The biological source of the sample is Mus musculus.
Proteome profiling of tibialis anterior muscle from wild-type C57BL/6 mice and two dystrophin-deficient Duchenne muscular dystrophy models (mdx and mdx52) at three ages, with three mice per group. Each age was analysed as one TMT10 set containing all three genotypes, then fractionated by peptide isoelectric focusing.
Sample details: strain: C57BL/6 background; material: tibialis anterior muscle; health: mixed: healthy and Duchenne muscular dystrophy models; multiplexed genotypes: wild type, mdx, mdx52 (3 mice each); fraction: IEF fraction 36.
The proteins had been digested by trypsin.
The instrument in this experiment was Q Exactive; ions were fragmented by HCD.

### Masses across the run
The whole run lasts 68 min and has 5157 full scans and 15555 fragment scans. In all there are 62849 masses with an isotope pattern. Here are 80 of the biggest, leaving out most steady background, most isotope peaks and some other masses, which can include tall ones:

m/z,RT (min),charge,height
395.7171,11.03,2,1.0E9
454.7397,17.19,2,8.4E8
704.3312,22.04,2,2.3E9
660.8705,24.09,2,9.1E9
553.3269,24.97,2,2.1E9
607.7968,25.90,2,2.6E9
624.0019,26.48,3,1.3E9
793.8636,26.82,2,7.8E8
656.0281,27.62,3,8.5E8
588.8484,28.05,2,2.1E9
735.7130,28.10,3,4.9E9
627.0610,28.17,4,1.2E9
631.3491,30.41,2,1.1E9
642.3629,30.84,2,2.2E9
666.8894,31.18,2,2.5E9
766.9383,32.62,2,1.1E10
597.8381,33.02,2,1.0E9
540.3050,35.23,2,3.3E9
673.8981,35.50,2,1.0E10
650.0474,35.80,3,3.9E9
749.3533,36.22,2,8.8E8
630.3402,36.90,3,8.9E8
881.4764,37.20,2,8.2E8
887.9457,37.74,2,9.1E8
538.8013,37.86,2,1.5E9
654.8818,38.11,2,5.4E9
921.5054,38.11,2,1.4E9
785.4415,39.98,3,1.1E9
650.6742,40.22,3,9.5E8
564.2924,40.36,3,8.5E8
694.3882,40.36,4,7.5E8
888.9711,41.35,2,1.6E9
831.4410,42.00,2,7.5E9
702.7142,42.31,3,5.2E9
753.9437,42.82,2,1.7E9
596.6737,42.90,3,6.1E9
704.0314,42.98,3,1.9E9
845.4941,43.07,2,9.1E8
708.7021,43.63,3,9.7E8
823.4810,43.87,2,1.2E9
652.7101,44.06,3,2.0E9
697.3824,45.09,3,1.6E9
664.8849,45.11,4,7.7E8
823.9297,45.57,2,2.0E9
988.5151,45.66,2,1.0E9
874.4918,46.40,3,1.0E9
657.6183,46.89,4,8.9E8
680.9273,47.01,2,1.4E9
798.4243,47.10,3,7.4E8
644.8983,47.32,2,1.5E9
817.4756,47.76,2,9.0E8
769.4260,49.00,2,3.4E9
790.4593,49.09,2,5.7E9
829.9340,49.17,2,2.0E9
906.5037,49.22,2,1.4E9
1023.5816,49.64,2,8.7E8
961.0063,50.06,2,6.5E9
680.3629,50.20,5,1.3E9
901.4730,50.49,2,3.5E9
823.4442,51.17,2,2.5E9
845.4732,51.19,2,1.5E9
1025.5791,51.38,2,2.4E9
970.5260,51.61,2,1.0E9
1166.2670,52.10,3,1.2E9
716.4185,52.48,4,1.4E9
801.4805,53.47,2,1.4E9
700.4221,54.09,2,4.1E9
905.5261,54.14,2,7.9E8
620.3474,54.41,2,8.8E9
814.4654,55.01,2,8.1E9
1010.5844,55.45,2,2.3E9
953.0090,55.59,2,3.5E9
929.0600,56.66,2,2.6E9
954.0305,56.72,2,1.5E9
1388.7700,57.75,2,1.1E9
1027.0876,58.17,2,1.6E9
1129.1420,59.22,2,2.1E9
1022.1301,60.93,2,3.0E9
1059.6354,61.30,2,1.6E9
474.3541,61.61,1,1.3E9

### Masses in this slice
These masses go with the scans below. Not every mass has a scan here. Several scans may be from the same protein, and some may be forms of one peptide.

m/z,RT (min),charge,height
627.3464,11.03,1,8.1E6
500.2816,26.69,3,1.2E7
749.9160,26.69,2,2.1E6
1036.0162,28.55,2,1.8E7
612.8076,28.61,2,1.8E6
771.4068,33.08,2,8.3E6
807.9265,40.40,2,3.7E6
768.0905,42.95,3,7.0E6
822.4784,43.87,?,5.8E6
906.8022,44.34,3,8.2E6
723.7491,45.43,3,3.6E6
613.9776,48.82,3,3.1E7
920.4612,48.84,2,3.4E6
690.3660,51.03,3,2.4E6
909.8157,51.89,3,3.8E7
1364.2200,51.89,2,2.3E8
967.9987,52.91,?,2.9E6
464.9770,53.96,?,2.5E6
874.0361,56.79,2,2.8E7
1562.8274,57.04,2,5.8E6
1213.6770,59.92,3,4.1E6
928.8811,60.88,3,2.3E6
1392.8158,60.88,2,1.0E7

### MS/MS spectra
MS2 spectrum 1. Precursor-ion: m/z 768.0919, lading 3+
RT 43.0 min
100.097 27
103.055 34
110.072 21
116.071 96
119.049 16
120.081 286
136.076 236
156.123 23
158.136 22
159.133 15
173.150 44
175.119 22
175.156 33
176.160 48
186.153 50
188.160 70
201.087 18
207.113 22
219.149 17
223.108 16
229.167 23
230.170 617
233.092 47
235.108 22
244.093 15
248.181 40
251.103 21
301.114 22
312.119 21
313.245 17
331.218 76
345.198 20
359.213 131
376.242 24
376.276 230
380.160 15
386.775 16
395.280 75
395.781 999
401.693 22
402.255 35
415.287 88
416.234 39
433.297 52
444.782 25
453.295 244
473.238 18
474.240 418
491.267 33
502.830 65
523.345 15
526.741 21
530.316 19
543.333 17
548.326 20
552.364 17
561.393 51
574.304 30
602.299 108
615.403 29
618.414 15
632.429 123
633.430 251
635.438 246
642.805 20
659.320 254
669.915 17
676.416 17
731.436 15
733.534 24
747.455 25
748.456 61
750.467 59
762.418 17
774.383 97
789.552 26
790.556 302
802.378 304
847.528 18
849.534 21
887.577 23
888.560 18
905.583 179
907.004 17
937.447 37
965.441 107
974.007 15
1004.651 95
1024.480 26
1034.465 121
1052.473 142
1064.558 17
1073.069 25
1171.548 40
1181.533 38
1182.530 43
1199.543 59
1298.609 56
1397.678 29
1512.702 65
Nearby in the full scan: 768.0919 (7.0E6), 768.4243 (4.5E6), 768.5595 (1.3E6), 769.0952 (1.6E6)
Assignment: (+229.16)-EDQGE(+14.02)YSFVVDGK(+229.16)K(+229.16) [0.90]
Source protein: Titin (Ttn, A2ASS6)
Assignments: immonium F at 120.081; immonium Y at 136.076; internal GE(+14.02) at 201.087; internal SF-CO at 207.113; internal YS-CO at 223.108; tag ion at 230.170; internal YS-H2O at 233.092; internal SF at 235.108; internal DQ at 244.093; internal YS at 251.103; internal DQG at 301.114; a1 at 331.218; b1 at 359.213; y1 at 376.276; y3^2+ at 395.781; internal GK(+229.16) at 415.287; y4-NH3^2+ at 444.782; y4^2+ at 453.295; b2 at 474.240; y5^2+ at 502.830; internal DGK(+229.16) at 530.316; y6^2+ at 552.364; a3 at 574.304; b3 at 602.299; b4 at 659.320; y2 at 733.534; parent-NH3^3+ at 762.418; a5 at 774.383; y3 at 790.556; b5 at 802.378; y4-H2O at 887.577; y4-NH3 at 888.560; y4 at 905.583; a6 at 937.447; b6 at 965.441; y5 at 1004.651; a7 at 1024.480; b7-H2O at 1034.465; b7 at 1052.473; a8 at 1171.548; b8-H2O at 1181.533; b8-H2O isotope at 1182.530; b8 at 1199.543; b9 at 1298.609; b10 at 1397.678; b11 at 1512.702

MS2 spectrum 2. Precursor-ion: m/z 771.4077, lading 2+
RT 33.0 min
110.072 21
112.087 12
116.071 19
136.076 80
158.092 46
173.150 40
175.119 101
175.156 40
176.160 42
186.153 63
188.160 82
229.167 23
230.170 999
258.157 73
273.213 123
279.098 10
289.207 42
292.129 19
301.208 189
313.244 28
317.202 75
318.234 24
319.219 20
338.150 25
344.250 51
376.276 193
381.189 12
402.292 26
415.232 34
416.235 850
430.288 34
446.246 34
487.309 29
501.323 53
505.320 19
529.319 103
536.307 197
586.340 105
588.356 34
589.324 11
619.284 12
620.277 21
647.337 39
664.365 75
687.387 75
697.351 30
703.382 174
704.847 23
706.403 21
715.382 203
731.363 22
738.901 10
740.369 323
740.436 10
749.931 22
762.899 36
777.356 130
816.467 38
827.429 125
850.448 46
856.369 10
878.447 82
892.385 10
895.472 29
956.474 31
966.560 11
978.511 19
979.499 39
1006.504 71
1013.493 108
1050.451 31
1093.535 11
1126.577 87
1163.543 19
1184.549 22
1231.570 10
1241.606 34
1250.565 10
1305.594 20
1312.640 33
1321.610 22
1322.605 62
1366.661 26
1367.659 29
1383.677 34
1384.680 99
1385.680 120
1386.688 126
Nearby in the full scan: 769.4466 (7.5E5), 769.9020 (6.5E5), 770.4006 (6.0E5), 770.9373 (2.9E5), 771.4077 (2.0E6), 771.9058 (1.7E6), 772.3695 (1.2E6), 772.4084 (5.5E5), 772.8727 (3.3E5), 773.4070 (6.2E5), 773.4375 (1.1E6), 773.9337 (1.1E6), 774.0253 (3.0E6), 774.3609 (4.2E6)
Assignment: (+229.16)-ADIGEYQC(+57.02)K(+229.16) [0.99]
Source protein: Titin (Ttn, A2ASS6)
Assignments: immonium Y at 136.076; tag ion at 230.170; a1 at 273.213; internal YQ at 292.129; b1 at 301.208; y1 at 376.276; b2 at 416.235; a3 at 501.323; b3 at 529.319; y2 at 536.307; b4 at 586.340; y3-NH3 at 647.337; y3 at 664.365; a5 at 687.387; b5 at 715.382; parent-NH3^2+ at 762.899; y4 at 827.429; a6 at 850.448; b6 at 878.447; y5 at 956.474; a7 at 978.511; b7 at 1006.504; y6 at 1013.493; y7 at 1126.577; y8 at 1241.606

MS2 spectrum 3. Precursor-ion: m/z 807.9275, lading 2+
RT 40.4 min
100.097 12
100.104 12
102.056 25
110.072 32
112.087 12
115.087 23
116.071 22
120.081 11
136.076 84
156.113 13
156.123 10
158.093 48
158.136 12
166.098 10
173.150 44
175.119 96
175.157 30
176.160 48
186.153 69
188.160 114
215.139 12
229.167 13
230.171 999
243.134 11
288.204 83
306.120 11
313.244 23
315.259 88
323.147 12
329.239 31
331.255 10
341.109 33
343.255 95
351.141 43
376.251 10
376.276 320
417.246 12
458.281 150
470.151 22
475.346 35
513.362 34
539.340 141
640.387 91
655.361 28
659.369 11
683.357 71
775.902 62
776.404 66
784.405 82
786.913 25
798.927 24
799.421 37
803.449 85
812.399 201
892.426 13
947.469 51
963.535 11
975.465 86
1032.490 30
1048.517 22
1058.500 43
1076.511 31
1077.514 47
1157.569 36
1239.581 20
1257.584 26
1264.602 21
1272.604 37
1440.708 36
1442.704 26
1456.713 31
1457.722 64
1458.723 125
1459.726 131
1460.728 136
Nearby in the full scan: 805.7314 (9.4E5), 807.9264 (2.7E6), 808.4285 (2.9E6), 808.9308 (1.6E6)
Assignment: (+229.16)-LDD(-18.01)AGEYTYK(+229.16) [0.85]; else another sequence or form [0.15]
Source protein: Titin (Ttn, A2ASS6)
Assignments: immonium E at 102.056; immonium Y at 136.076; tag ion at 230.171; a1 at 315.259; internal DD(-18.01)AG at 341.109; b1 at 343.255; y1 at 376.276; b2 at 458.281; y2 at 539.340; y3 at 640.387; a5 at 655.361; b5 at 683.357; a6 at 784.405; parent-H2O^2+ at 798.927; y4 at 803.449; b6 at 812.399; a7 at 947.469; b7 at 975.465; a8 at 1048.517; b8-H2O at 1058.500; b8 at 1076.511; y8 at 1157.569; b9 at 1239.581; y9 at 1272.604

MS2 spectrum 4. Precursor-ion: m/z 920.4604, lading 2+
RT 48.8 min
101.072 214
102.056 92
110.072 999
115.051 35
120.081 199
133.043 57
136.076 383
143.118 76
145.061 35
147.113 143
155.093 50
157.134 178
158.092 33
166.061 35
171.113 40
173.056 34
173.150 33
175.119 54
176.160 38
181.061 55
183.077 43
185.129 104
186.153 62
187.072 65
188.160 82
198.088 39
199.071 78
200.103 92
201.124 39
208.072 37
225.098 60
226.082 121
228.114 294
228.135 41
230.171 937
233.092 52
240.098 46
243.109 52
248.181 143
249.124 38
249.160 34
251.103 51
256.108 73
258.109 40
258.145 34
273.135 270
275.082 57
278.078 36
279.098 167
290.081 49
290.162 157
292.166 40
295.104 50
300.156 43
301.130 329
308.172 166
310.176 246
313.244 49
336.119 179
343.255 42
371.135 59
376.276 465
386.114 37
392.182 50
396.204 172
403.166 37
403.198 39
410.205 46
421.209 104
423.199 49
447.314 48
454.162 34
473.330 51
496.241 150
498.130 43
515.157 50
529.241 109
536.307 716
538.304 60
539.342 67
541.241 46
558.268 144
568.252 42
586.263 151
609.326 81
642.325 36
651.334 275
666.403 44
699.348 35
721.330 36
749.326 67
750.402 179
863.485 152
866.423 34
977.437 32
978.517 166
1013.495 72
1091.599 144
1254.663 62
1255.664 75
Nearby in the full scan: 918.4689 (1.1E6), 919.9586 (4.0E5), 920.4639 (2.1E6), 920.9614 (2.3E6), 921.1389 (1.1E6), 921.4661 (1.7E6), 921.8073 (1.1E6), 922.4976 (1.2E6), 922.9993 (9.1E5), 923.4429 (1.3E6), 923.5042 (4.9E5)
Assignment: YDGIHYLDIVDC(+57.02)K(+229.16) [0.99]
Source protein: Titin (Ttn, A2ASS6)
Assignments: immonium H at 110.072; immonium C(cam) at 133.043; immonium Y at 136.076; tag ion at 230.171; a2 at 251.103; b2 at 279.098; internal GIH at 308.172; b3 at 336.119; y1 at 376.276; internal YLD at 392.182; internal DGIH at 423.199; internal HYLD at 529.241; y2 at 536.307; a5 at 558.268; b5-H2O at 568.252; b5 at 586.263; y3 at 651.334; a6 at 721.330; b6 at 749.326; y4 at 750.402; y5 at 863.485; b8 at 977.437; y6 at 978.517; y7 at 1091.599; y8 at 1254.663; y8 isotope at 1255.664

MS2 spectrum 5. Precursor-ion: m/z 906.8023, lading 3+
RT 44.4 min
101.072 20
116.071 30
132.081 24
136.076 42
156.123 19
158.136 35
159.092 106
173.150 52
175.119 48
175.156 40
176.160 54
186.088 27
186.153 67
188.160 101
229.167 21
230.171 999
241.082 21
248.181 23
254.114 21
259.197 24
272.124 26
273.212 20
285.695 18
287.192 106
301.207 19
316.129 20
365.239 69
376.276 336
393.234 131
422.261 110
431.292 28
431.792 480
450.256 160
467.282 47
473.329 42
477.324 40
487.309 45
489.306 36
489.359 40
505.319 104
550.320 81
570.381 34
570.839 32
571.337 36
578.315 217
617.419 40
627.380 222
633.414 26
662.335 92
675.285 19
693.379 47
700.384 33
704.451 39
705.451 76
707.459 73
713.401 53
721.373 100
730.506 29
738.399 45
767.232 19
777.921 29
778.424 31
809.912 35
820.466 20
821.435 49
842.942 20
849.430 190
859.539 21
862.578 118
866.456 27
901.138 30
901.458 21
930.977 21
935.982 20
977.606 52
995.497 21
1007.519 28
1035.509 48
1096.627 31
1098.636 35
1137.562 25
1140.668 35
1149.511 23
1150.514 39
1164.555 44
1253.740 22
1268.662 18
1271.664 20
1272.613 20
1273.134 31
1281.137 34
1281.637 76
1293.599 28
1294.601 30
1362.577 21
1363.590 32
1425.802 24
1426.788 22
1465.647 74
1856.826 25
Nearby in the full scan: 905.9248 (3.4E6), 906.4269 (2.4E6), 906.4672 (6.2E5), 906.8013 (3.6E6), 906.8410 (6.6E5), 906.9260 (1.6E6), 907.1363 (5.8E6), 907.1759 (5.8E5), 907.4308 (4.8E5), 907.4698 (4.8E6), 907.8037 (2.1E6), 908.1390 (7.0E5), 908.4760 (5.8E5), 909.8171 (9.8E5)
Assignment: (+229.16)-YGQE(+14.02)QWEEGDLYDK(+229.16)EK(+229.16) [0.90]
Source protein: Titin (Ttn, A2ASS6)
Assignments: immonium Q at 101.072; immonium Y at 136.076; immonium W at 159.092; internal GQ at 186.088; tag ion at 230.171; internal QE(+14.02)-H2O at 254.114; internal QE(+14.02) at 272.124; internal WE at 316.129; a1 at 365.239; y1 at 376.276; b1 at 393.234; a2 at 422.261; y3^2+ at 431.792; b2 at 450.256; y2-H2O at 487.309; y4^2+ at 489.306; y2 at 505.319; a3 at 550.320; y5^2+ at 570.839; y5^2+ isotope at 571.337; b3 at 578.315; y6^2+ at 627.380; a4 at 693.379; y8^2+ at 713.401; b4 at 721.373; y9^2+ at 777.921; y9^2+ isotope at 778.424; a5 at 821.435; b5 at 849.430; y3 at 862.578; y4 at 977.606; a6 at 1007.519; b6 at 1035.509; y5 at 1140.668; b7 at 1164.555; b8 at 1293.599; b8 isotope at 1294.601; y8 at 1425.802; b10 at 1465.647; b13 at 1856.826

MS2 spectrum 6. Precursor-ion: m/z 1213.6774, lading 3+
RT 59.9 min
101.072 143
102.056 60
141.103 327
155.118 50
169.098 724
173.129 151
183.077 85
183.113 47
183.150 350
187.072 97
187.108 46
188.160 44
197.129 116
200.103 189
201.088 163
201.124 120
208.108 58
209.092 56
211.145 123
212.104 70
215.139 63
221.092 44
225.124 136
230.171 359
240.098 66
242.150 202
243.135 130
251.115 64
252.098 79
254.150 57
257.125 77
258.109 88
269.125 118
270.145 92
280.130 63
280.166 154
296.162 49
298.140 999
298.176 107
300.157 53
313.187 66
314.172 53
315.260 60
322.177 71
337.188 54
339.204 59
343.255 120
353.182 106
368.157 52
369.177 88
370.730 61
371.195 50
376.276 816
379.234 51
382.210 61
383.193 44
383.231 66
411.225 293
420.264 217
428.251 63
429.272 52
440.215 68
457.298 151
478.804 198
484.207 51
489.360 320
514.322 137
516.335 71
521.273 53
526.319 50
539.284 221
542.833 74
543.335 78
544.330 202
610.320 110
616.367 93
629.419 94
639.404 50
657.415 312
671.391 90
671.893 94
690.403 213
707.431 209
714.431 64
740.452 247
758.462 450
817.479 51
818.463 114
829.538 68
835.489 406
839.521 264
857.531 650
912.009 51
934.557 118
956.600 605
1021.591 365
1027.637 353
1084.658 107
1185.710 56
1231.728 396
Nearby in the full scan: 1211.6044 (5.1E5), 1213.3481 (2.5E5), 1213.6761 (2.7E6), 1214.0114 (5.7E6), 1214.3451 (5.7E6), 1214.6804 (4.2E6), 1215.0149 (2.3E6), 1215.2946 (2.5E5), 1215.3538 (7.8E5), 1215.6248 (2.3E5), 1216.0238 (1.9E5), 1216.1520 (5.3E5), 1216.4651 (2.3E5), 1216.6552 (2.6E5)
Assignment: (+229.16)-LNSLTVVAGEPAELQASIEGAQPISVQW(+31.99)LK(+229.16) [0.90]
Source protein: Titin (Ttn, A2ASS6)
Assignments: immonium Q at 101.072; immonium E at 102.056; internal PA-CO at 141.103; internal PA at 169.098; internal SL-CO at 173.129; internal AE-H2O at 183.077; internal SL-H2O at 183.113; internal PI-CO at 183.150; internal GE at 187.072; internal SV at 187.108; internal LT-H2O at 197.129; internal QA at 200.103; internal AE at 201.088; internal SL at 201.124; internal PI at 211.145; internal LT at 215.139; internal EL-H2O at 225.124; tag ion at 230.171; internal AGE-H2O at 240.098; internal LQ at 242.150; internal EL at 243.135; internal GAQ at 257.125; internal AGE at 258.109; internal EPA-H2O at 280.130; internal PIS-H2O at 280.166; internal AEL-H2O at 296.162; internal EPA at 298.140; internal PIS at 298.176; internal IEG at 300.157; internal LQA at 313.187; internal AEL at 314.172; a1 at 315.260; internal QPI at 339.204; b1 at 343.255; internal ELQ-H2O at 353.182; internal ELQ at 371.195; y1 at 376.276; internal PAEL at 411.225; internal ISVQ at 428.251; b2 at 457.298; y2 at 489.360; a3 at 516.335; b3-H2O at 526.319; internal PAELQ at 539.284; b3 at 544.330; internal PAELQA at 610.320; y8^2+ at 616.367; a4 at 629.419; b4-H2O at 639.404; b4 at 657.415; y9-H2O^2+ at 671.391; y9-H2O^2+ isotope at 671.893; y3-NH3 at 690.403; y3 at 707.431; b5-H2O at 740.452; b5 at 758.462; y4-H2O at 817.479; y4-NH3 at 818.463; a6 at 829.538; y4 at 835.489; b6-H2O at 839.521; b6 at 857.531; y5 at 934.557; b7 at 956.600; y6 at 1021.591; b8 at 1027.637; b9 at 1084.658; y8 at 1231.728

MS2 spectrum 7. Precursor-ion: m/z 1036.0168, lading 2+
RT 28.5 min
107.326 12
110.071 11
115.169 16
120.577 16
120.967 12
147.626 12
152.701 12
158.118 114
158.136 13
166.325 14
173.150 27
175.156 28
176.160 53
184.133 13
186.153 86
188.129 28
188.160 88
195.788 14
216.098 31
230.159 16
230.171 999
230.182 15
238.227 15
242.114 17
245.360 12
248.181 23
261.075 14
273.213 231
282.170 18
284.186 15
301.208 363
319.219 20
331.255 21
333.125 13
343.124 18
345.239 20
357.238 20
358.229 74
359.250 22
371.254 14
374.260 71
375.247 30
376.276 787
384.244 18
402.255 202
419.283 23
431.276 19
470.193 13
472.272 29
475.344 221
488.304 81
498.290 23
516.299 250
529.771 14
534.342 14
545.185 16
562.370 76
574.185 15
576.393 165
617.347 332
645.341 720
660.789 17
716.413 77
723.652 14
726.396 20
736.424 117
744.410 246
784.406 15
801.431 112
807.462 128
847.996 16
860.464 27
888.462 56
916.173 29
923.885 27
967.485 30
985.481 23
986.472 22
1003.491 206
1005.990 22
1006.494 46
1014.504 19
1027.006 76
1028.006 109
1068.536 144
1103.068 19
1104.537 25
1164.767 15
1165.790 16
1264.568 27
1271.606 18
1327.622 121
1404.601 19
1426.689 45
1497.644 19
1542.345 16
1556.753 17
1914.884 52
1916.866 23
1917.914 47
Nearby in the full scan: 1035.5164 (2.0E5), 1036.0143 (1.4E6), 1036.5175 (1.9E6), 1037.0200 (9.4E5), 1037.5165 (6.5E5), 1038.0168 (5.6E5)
Assignment: (+229.16)-ATNEVGSDTC(+57.02)AC(+57.02)TVK(+229.16) [0.99]
Source protein: Titin (Ttn, A2ASS6)
Assignments: internal TN at 216.098; tag ion at 230.171; a1 at 273.213; b1 at 301.208; internal TC(+57.02)A at 333.125; y1-NH3 at 359.250; a2 at 374.260; y1 at 376.276; b2-H2O at 384.244; b2 at 402.255; y2 at 475.344; a3 at 488.304; b3-H2O at 498.290; b3 at 516.299; y3 at 576.393; a4 at 617.347; b4 at 645.341; a5 at 716.413; b5-H2O at 726.396; y4 at 736.424; b5 at 744.410; b6-NH3 at 784.406; b6 at 801.431; y5 at 807.462; a7 at 860.464; b7 at 888.462; y6 at 967.485; b8-H2O at 985.481; b8-NH3 at 986.472; b8 at 1003.491; parent-H2O^2+ at 1027.006; y7 at 1068.536; b9 at 1104.537; b10 at 1264.568; y10 at 1327.622; y11 at 1426.689

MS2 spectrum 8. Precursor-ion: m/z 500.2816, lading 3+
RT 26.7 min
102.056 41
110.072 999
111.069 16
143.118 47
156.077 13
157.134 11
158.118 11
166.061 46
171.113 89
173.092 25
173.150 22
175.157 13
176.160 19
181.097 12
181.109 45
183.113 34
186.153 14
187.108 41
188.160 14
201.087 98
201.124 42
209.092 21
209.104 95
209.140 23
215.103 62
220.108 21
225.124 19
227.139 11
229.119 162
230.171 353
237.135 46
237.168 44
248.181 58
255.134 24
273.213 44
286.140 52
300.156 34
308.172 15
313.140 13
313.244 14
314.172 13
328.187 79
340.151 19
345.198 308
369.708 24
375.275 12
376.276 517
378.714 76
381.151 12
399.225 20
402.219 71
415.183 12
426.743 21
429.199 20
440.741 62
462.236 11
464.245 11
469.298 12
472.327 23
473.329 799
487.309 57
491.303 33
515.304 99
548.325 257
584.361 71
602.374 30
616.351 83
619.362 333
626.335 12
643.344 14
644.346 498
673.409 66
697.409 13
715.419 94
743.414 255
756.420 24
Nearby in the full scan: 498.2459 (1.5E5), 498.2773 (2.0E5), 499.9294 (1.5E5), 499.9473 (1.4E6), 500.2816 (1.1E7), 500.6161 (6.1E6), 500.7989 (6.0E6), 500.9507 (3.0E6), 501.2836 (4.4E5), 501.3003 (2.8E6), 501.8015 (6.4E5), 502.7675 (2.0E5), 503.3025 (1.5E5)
Assignment: (+229.16)-DGIEVHAGDK(+229.16) [0.99]
Source protein: Titin (Ttn, A2ASS6)
Assignments: immonium E at 102.056; immonium H at 110.072; internal GI-CO at 143.118; internal GI at 171.113; internal HA-CO at 181.109; internal EV-CO at 201.124; internal HA at 209.104; internal VH-CO at 209.140; internal EV at 229.119; tag ion at 230.171; internal VH at 237.135; internal GIE at 300.156; internal VHA at 308.172; b1 at 345.198; y5-H2O^2+ at 369.708; y1 at 376.276; y5^2+ at 378.714; internal HAGD at 381.151; internal GIEV at 399.225; b2 at 402.219; b6^2+ at 440.741; a3 at 487.309; y2 at 491.303; b3 at 515.304; y3 at 548.325; a4 at 616.351; y4 at 619.362; b4-H2O at 626.335; b4 at 644.346; a5 at 715.419; b5 at 743.414; y5 at 756.420

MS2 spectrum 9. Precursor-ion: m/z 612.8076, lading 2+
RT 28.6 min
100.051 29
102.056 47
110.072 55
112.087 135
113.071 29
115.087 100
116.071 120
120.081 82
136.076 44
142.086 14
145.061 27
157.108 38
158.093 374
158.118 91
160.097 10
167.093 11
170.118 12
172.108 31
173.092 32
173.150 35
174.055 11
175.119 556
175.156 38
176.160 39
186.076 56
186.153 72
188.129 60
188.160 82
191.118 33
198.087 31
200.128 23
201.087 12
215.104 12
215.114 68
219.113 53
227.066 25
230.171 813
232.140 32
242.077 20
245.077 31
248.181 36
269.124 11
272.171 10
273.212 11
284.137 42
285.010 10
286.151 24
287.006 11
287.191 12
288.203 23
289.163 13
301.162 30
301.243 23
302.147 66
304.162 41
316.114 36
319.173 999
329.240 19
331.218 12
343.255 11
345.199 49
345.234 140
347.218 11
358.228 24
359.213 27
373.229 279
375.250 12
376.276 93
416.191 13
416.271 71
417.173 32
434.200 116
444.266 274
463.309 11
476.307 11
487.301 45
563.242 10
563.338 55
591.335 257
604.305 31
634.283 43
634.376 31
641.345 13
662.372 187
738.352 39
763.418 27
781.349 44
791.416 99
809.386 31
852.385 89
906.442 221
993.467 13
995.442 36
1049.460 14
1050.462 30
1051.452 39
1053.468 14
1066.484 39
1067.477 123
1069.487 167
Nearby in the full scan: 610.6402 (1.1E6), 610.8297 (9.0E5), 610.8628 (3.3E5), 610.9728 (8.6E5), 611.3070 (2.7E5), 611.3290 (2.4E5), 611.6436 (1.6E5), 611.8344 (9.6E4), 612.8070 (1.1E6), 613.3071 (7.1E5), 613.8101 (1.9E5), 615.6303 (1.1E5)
Assignment: (+229.16)-E(+14.02)AFAEDSGR [0.90]
Source protein: Titin (Ttn, A2ASS6)
Assignments: immonium E at 102.056; immonium R-NH3 at 112.087; immonium F at 120.081; internal SG at 145.061; y1-H2O at 157.108; y1-NH3 at 158.093; internal AE-CO at 173.092; y1 at 175.119; internal AF-CO at 191.118; internal AE at 201.087; y2-NH3 at 215.114; internal AF at 219.113; internal ED-H2O at 227.066; tag ion at 230.171; y2 at 232.140; internal ED at 245.077; y3-H2O at 301.162; y3-NH3 at 302.147; internal AED at 316.114; y3 at 319.173; a1 at 345.234; b1 at 373.229; y4-H2O at 416.191; a2 at 416.271; y4-NH3 at 417.173; y4 at 434.200; b2 at 444.266; y5 at 563.242; a3 at 563.338; b3 at 591.335; y6 at 634.283; a4 at 634.376; b4 at 662.372; a5 at 763.418; y7 at 781.349; b5 at 791.416; y8 at 852.385; b6 at 906.442; b7 at 993.467

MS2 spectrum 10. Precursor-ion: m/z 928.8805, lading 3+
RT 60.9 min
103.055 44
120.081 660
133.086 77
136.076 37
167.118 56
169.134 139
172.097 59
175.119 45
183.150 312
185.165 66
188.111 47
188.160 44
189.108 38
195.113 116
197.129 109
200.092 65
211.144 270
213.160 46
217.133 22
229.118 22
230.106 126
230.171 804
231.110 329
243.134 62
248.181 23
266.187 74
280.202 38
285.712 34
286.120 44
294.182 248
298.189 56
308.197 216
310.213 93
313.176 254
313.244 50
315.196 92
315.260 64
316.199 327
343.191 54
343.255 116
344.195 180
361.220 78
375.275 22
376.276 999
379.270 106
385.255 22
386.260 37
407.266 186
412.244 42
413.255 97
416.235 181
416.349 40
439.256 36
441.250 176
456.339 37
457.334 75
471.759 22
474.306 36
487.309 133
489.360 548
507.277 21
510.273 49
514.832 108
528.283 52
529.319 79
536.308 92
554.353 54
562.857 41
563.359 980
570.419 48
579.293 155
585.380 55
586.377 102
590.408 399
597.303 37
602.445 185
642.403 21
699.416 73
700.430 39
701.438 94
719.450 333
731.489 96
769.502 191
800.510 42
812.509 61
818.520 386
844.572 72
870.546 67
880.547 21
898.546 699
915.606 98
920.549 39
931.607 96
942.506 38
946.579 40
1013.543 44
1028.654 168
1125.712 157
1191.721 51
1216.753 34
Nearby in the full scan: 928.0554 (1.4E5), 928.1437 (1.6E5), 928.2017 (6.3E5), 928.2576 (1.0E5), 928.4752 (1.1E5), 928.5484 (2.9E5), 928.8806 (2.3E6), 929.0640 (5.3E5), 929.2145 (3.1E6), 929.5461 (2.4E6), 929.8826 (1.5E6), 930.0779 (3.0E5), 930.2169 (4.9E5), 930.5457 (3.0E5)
Assignment: (+229.16)-VIVK(+100.02)EPPVFSSFPPIVETLK(+229.16) [0.90]
Source protein: Titin (Ttn, A2ASS6)
Assignments: immonium F at 120.081; internal PP-CO at 167.118; internal PV-CO at 169.134; internal PI-CO at 183.150; internal IV-CO at 185.165; internal PP at 195.113; internal PV at 197.129; internal PI at 211.144; internal IV at 213.160; internal VE at 229.118; tag ion at 230.171; internal PPV at 294.182; internal PPI at 308.197; internal PIV at 310.213; internal PVF at 344.195; y1 at 376.276; b4^2+ at 385.255; internal PPIV at 407.266; internal PIVE at 439.256; internal PPVF at 441.250; y2 at 489.360; y7^2+ at 514.832; internal PPVFS at 528.283; internal PPIVE at 536.308; y8-H2O^2+ at 554.353; y8^2+ at 563.359; y3 at 590.408; y4-H2O at 701.438; y4 at 719.450; b4 at 769.502; y5-H2O at 800.510; y5 at 818.520; a5 at 870.546; b5 at 898.546; y6 at 931.607; y7 at 1028.654; y8 at 1125.712; b8 at 1191.721

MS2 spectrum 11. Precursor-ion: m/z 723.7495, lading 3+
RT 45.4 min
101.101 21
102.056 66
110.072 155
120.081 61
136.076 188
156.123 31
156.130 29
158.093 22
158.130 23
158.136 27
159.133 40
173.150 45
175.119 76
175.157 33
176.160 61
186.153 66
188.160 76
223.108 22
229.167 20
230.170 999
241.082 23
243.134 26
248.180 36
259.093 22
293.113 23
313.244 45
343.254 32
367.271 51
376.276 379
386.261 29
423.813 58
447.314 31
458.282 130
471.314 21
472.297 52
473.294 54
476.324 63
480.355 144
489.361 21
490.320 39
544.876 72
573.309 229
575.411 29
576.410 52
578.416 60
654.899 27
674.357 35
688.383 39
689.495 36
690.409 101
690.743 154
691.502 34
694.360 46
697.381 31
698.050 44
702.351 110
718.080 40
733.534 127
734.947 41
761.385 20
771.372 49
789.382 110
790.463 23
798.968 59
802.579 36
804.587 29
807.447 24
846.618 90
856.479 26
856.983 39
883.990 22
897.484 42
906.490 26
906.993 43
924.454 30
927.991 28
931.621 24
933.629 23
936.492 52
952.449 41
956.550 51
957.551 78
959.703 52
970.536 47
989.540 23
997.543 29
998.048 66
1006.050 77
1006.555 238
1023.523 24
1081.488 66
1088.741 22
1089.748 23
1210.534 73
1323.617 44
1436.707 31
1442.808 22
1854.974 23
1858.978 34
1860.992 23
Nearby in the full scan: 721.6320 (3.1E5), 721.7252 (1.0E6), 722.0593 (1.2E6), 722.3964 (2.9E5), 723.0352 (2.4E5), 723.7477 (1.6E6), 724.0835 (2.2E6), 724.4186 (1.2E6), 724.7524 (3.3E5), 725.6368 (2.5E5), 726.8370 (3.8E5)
Assignment: (+229.16)-K(+100.02)DESYEELLK(+229.16)K(+229.16) [0.90]
Source protein: Titin (Ttn, A2ASS6)
Assignments: immonium E at 102.056; immonium Y at 136.076; tag ion at 230.170; y2^2+ at 367.271; y1 at 376.276; y3^2+ at 423.813; b1 at 458.282; y4^2+ at 480.355; y5^2+ at 544.876; b2 at 573.309; a3 at 674.357; b3 at 702.351; y2 at 733.534; a4 at 761.385; b4-H2O at 771.372; b4 at 789.382; y9^2+ at 798.968; y3 at 846.618; y10^2+ at 856.479; y10^2+ isotope at 856.983; b10^2+ at 897.484; a5 at 924.454; b5 at 952.449; y4 at 959.703; b6 at 1081.488; y5 at 1088.741; y5 isotope at 1089.748; b7 at 1210.534; b8 at 1323.617; b9 at 1436.707

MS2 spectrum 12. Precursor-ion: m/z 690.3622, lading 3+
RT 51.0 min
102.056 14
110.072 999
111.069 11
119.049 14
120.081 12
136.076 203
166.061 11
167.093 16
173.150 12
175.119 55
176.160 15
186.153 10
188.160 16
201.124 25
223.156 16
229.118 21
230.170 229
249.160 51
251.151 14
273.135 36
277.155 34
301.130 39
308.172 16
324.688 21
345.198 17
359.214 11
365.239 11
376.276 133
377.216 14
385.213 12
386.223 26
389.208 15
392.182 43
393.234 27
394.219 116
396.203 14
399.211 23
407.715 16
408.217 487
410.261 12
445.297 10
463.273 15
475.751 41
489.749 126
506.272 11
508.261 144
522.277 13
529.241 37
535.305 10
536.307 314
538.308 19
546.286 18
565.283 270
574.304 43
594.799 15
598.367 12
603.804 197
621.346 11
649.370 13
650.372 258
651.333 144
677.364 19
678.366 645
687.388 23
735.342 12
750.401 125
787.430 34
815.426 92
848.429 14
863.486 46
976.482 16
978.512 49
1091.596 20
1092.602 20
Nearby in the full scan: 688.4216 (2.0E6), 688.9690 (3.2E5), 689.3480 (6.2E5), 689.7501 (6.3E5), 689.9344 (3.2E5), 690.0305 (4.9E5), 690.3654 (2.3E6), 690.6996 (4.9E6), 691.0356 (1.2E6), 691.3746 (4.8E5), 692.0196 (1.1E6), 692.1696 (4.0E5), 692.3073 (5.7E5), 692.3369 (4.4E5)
Compared with scan 4, this peptide measures about 229.16 Da heavier. Shared peaks include scan 4's y1, y2, y3, y4, y5, y6 and y7. Shifted by that mass: that scan's b2 to 508.261, b3 to 565.283, b5 to 815.426.
Assignment: (+229.16)-YDGIHYLDIVDC(+57.02)K(+229.16) [0.90]
Source protein: Titin (Ttn, A2ASS6)
Assignments: immonium H at 110.072; immonium Y at 136.076; internal LD-CO at 201.124; internal IH-CO at 223.156; internal LD at 229.118; tag ion at 230.170; internal YL-CO at 249.160; internal IH at 251.151; internal HY-CO at 273.135; internal YL at 277.155; internal HY at 301.130; internal GIH at 308.172; a1 at 365.239; y1 at 376.276; internal YLD at 392.182; b1 at 393.234; b5-H2O^2+ at 399.211; b5^2+ at 408.217; b6^2+ at 489.749; b2 at 508.261; internal HYLD at 529.241; y2 at 536.307; b7^2+ at 546.286; b3 at 565.283; b8-H2O^2+ at 594.799; b8^2+ at 603.804; a4 at 650.372; y3 at 651.333; b4 at 678.366; y4 at 750.401; a5 at 787.430; b5 at 815.426; y5 at 863.486; y6 at 978.512; y7 at 1091.596; y7 isotope at 1092.602

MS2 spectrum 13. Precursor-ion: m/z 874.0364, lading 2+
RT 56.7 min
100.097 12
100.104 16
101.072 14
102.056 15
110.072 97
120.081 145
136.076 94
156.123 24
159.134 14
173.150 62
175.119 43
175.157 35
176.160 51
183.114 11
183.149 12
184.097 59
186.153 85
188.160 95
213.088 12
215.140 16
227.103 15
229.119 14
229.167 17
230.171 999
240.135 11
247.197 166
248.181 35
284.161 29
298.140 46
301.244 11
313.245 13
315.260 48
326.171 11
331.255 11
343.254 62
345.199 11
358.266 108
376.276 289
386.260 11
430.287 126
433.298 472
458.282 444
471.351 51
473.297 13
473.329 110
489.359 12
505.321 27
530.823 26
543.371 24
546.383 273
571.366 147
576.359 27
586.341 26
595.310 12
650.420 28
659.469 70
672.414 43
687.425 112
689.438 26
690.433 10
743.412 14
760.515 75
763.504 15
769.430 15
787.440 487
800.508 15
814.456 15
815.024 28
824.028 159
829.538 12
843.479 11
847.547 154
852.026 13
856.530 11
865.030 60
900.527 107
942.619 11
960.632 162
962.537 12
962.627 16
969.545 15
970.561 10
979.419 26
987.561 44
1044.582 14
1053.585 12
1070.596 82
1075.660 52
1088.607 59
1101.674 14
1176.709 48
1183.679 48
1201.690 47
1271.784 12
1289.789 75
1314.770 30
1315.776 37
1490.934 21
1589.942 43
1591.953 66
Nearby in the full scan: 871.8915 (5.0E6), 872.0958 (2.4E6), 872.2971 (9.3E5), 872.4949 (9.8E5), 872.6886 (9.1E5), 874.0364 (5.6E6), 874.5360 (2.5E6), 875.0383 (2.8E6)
Assignment: (+229.16)-K(+100.02)LTDISTIIGK(+229.16) [0.90]
Source protein: Titin (Ttn, A2ASS6)
Assignments: internal LT at 215.140; internal DI at 229.119; tag ion at 230.171; y1-H2O at 358.266; y1 at 376.276; a1 at 430.287; y2 at 433.298; b1 at 458.282; a2 at 543.371; y3 at 546.383; b2 at 571.366; y4 at 659.469; b3 at 672.414; y5 at 760.515; b4-H2O at 769.430; b4 at 787.440; y6-H2O at 829.538; y6 at 847.547; parent-H2O^2+ at 865.030; b5 at 900.527; y7-H2O at 942.619; y7 at 960.632; b6-H2O at 969.545; b6 at 987.561; b7-H2O at 1070.596; y8 at 1075.660; b7 at 1088.607; y9 at 1176.709; b8-H2O at 1183.679; b8 at 1201.690; y10-H2O at 1271.784; y10 at 1289.789; b9 at 1314.770; b9 isotope at 1315.776

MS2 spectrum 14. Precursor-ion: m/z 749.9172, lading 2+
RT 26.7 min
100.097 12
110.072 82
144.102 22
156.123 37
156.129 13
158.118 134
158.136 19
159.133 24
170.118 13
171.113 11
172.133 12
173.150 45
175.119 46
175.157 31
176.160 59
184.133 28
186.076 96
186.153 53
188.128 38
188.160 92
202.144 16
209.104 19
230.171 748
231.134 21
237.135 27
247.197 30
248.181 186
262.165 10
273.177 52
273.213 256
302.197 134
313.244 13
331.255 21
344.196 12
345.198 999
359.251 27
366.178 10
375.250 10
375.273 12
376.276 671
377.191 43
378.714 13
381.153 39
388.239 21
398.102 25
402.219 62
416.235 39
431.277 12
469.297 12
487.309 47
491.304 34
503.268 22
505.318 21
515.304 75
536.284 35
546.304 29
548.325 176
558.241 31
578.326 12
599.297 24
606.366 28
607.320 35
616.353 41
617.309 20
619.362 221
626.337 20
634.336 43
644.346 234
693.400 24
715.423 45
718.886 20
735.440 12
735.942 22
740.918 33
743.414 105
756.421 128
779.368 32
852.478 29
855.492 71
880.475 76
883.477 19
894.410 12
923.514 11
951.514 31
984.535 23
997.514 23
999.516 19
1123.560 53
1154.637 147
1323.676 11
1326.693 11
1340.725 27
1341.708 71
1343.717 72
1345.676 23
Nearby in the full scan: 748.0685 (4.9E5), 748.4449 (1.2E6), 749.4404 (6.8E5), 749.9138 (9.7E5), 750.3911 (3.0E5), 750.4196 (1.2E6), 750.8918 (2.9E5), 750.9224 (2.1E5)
The same neutral mass as scan 8, in a different charge state and at about the same time. Shared peaks include scan 8's b4, b5, y1, y2, y3, y4, y5 and y5^2+.
Assignment: (+229.16)-DGIEVHAGDK(+229.16) [0.99]
Source protein: Titin (Ttn, A2ASS6)
Assignments: immonium H at 110.072; internal GI at 171.113; internal HA at 209.104; tag ion at 230.171; internal VH at 237.135; b1 at 345.198; y1-NH3 at 359.251; internal EVH at 366.178; y1 at 376.276; y5^2+ at 378.714; internal HAGD at 381.153; b2 at 402.219; a3 at 487.309; y2 at 491.304; b3 at 515.304; y3 at 548.325; a4 at 616.353; y4 at 619.362; b4-H2O at 626.337; b4 at 644.346; a5 at 715.423; parent-H2O^2+ at 740.918; b5 at 743.414; y5 at 756.421; a6 at 852.478; y6 at 855.492; b6 at 880.475; a7 at 923.514; b7 at 951.514; y7 at 984.535; b9 at 1123.560; y9 at 1154.637

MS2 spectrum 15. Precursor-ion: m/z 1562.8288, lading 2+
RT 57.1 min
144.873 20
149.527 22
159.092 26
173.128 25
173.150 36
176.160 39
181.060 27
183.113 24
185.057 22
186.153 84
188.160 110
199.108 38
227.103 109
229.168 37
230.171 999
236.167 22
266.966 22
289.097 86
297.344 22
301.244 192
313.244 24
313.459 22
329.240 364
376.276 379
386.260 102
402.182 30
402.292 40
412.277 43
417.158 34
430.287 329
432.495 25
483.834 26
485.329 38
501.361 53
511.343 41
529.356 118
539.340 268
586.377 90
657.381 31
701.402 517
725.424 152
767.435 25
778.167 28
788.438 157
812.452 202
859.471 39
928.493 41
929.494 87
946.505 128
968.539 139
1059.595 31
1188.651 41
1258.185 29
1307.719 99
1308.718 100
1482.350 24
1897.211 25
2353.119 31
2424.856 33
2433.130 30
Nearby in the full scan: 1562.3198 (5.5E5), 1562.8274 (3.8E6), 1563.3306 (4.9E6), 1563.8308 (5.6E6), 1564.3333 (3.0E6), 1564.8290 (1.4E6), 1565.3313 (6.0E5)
Assignment: (+229.16)-VTVGDSASLQC(+57.02)QLAGTPEIGVSWYK(+229.16) [0.99]
Source protein: Titin (Ttn, A2ASS6)
Assignments: immonium W at 159.092; internal TP at 199.108; internal PE at 227.103; tag ion at 230.171; internal QC(+57.02) at 289.097; a1 at 301.244; b1 at 329.240; y1 at 376.276; internal LQC(+57.02) at 402.182; a2 at 402.292; b2-H2O at 412.277; internal QC(+57.02)Q at 417.158; b2 at 430.287; a3 at 501.361; b3-H2O at 511.343; b3 at 529.356; y2 at 539.340; b4 at 586.377; b5 at 701.402; y3 at 725.424; b6 at 788.438; y4 at 812.452; b7 at 859.471; b8-H2O at 928.493; b8 at 946.505; y6 at 968.539; b9 at 1059.595; y9 at 1307.719; y9 isotope at 1308.718

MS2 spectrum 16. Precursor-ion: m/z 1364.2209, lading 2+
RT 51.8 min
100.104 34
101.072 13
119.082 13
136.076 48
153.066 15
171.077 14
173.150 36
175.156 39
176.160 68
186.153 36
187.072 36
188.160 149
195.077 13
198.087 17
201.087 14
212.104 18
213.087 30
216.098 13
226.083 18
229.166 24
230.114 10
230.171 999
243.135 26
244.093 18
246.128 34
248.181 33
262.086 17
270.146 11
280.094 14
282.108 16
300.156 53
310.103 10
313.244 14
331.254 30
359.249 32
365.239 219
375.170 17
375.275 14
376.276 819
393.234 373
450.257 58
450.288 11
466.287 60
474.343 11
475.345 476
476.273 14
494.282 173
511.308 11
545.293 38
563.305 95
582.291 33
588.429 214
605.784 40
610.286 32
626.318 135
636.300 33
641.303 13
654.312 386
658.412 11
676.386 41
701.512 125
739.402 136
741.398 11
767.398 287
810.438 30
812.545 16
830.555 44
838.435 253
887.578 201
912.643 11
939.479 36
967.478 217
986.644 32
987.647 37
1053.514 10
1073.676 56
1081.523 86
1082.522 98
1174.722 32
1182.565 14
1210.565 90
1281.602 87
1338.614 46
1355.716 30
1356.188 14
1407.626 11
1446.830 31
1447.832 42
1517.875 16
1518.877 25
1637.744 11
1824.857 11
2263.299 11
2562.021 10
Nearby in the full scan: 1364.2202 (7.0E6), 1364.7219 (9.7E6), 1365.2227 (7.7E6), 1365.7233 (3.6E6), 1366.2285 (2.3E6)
Assignment: (+229.16)-YTC(+57.02)LAENEAGSQTSVGELIVK(+229.16) [0.99]
Source protein: Titin (Ttn, A2ASS6)
Assignments: immonium Q at 101.072; immonium Y at 136.076; internal GE at 187.072; internal SQ-H2O at 198.087; internal AE at 201.087; internal QT-H2O at 212.104; internal SQ at 216.098; internal EN-H2O at 226.083; internal QT at 230.114; tag ion at 230.171; internal EL at 243.135; internal EN at 244.093; internal TC(+57.02) at 262.086; internal GEL at 300.156; y1-NH3 at 359.249; a1 at 365.239; internal TC(+57.02)L at 375.170; y1 at 376.276; b1 at 393.234; a2 at 466.287; y2 at 475.345; b2-H2O at 476.273; b2 at 494.282; y3 at 588.429; a3 at 626.318; b3-H2O at 636.300; b3 at 654.312; y4 at 701.512; a4 at 739.402; b4 at 767.398; a5 at 810.438; y5-H2O at 812.545; y5 at 830.555; b5 at 838.435; y6 at 887.578; a6 at 939.479; b6 at 967.478; y7 at 986.644; y7 isotope at 987.647; y8 at 1073.676; b7 at 1081.523; b7 isotope at 1082.522; y9 at 1174.722; a8 at 1182.565; b8 at 1210.565; b9 at 1281.602; b10 at 1338.614; parent-NH3^2+ at 1355.716; y12 at 1446.830; y12 isotope at 1447.832; y13 at 1517.875; y13 isotope at 1518.877; b13-NH3 at 1637.744

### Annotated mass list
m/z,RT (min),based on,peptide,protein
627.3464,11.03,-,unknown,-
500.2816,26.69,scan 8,(+229.16)-DGIEVHAGDK(+229.16),Ttn
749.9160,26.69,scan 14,(+229.16)-DGIEVHAGDK(+229.16),Ttn
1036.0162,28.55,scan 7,(+229.16)-ATNEVGSDTC(+57.02)AC(+57.02)TVK(+229.16),Ttn
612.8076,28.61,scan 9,(+229.16)-E(+14.02)AFAEDSGR,Ttn
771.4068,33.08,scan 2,(+229.16)-ADIGEYQC(+57.02)K(+229.16),Ttn
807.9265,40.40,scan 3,(+229.16)-LDD(-18.01)AGEYTYK(+229.16),Ttn
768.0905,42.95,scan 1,(+229.16)-EDQGE(+14.02)YSFVVDGK(+229.16)K(+229.16),Ttn
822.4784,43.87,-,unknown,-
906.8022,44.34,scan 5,(+229.16)-YGQE(+14.02)QWEEGDLYDK(+229.16)EK(+229.16),Ttn
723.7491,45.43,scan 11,(+229.16)-K(+100.02)DESYEELLK(+229.16)K(+229.16),Ttn
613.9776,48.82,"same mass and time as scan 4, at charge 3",YDGIHYLDIVDC(+57.02)K(+229.16),Ttn
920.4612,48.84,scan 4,YDGIHYLDIVDC(+57.02)K(+229.16),Ttn
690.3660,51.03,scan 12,(+229.16)-YDGIHYLDIVDC(+57.02)K(+229.16),Ttn
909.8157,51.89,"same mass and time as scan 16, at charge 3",(+229.16)-YTC(+57.02)LAENEAGSQTSVGELIVK(+229.16),Ttn
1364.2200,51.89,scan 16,(+229.16)-YTC(+57.02)LAENEAGSQTSVGELIVK(+229.16),Ttn
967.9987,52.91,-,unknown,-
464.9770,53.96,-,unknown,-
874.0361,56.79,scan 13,(+229.16)-K(+100.02)LTDISTIIGK(+229.16),Ttn
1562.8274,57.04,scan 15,(+229.16)-VTVGDSASLQC(+57.02)QLAGTPEIGVSWYK(+229.16),Ttn
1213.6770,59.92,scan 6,(+229.16)-LNSLTVVAGEPAELQASIEGAQPISVQW(+31.99)LK(+229.16),Ttn
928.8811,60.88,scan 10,(+229.16)-VIVK(+100.02)EPPVFSSFPPIVETLK(+229.16),Ttn
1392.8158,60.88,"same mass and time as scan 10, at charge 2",(+229.16)-VIVK(+100.02)EPPVFSSFPPIVETLK(+229.16),Ttn

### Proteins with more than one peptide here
- Scans 1, 2, 3, 4, 5, 6, 7, 8, 9, 10, 11, 12, 13, 14, 15 and 16: 14 peptides of Titin (Ttn, A2ASS6). These scans cover residues 1007-1015, 1690-1705, 1897-1909, 2029-2039, 2216-2225, 2337-2350, 2689-2698, 4882-4902, 6399-6418, 6504-6533, 7420-7434, 8352-8360, 8385-8395 and 8860-8884 of its 35213 residues.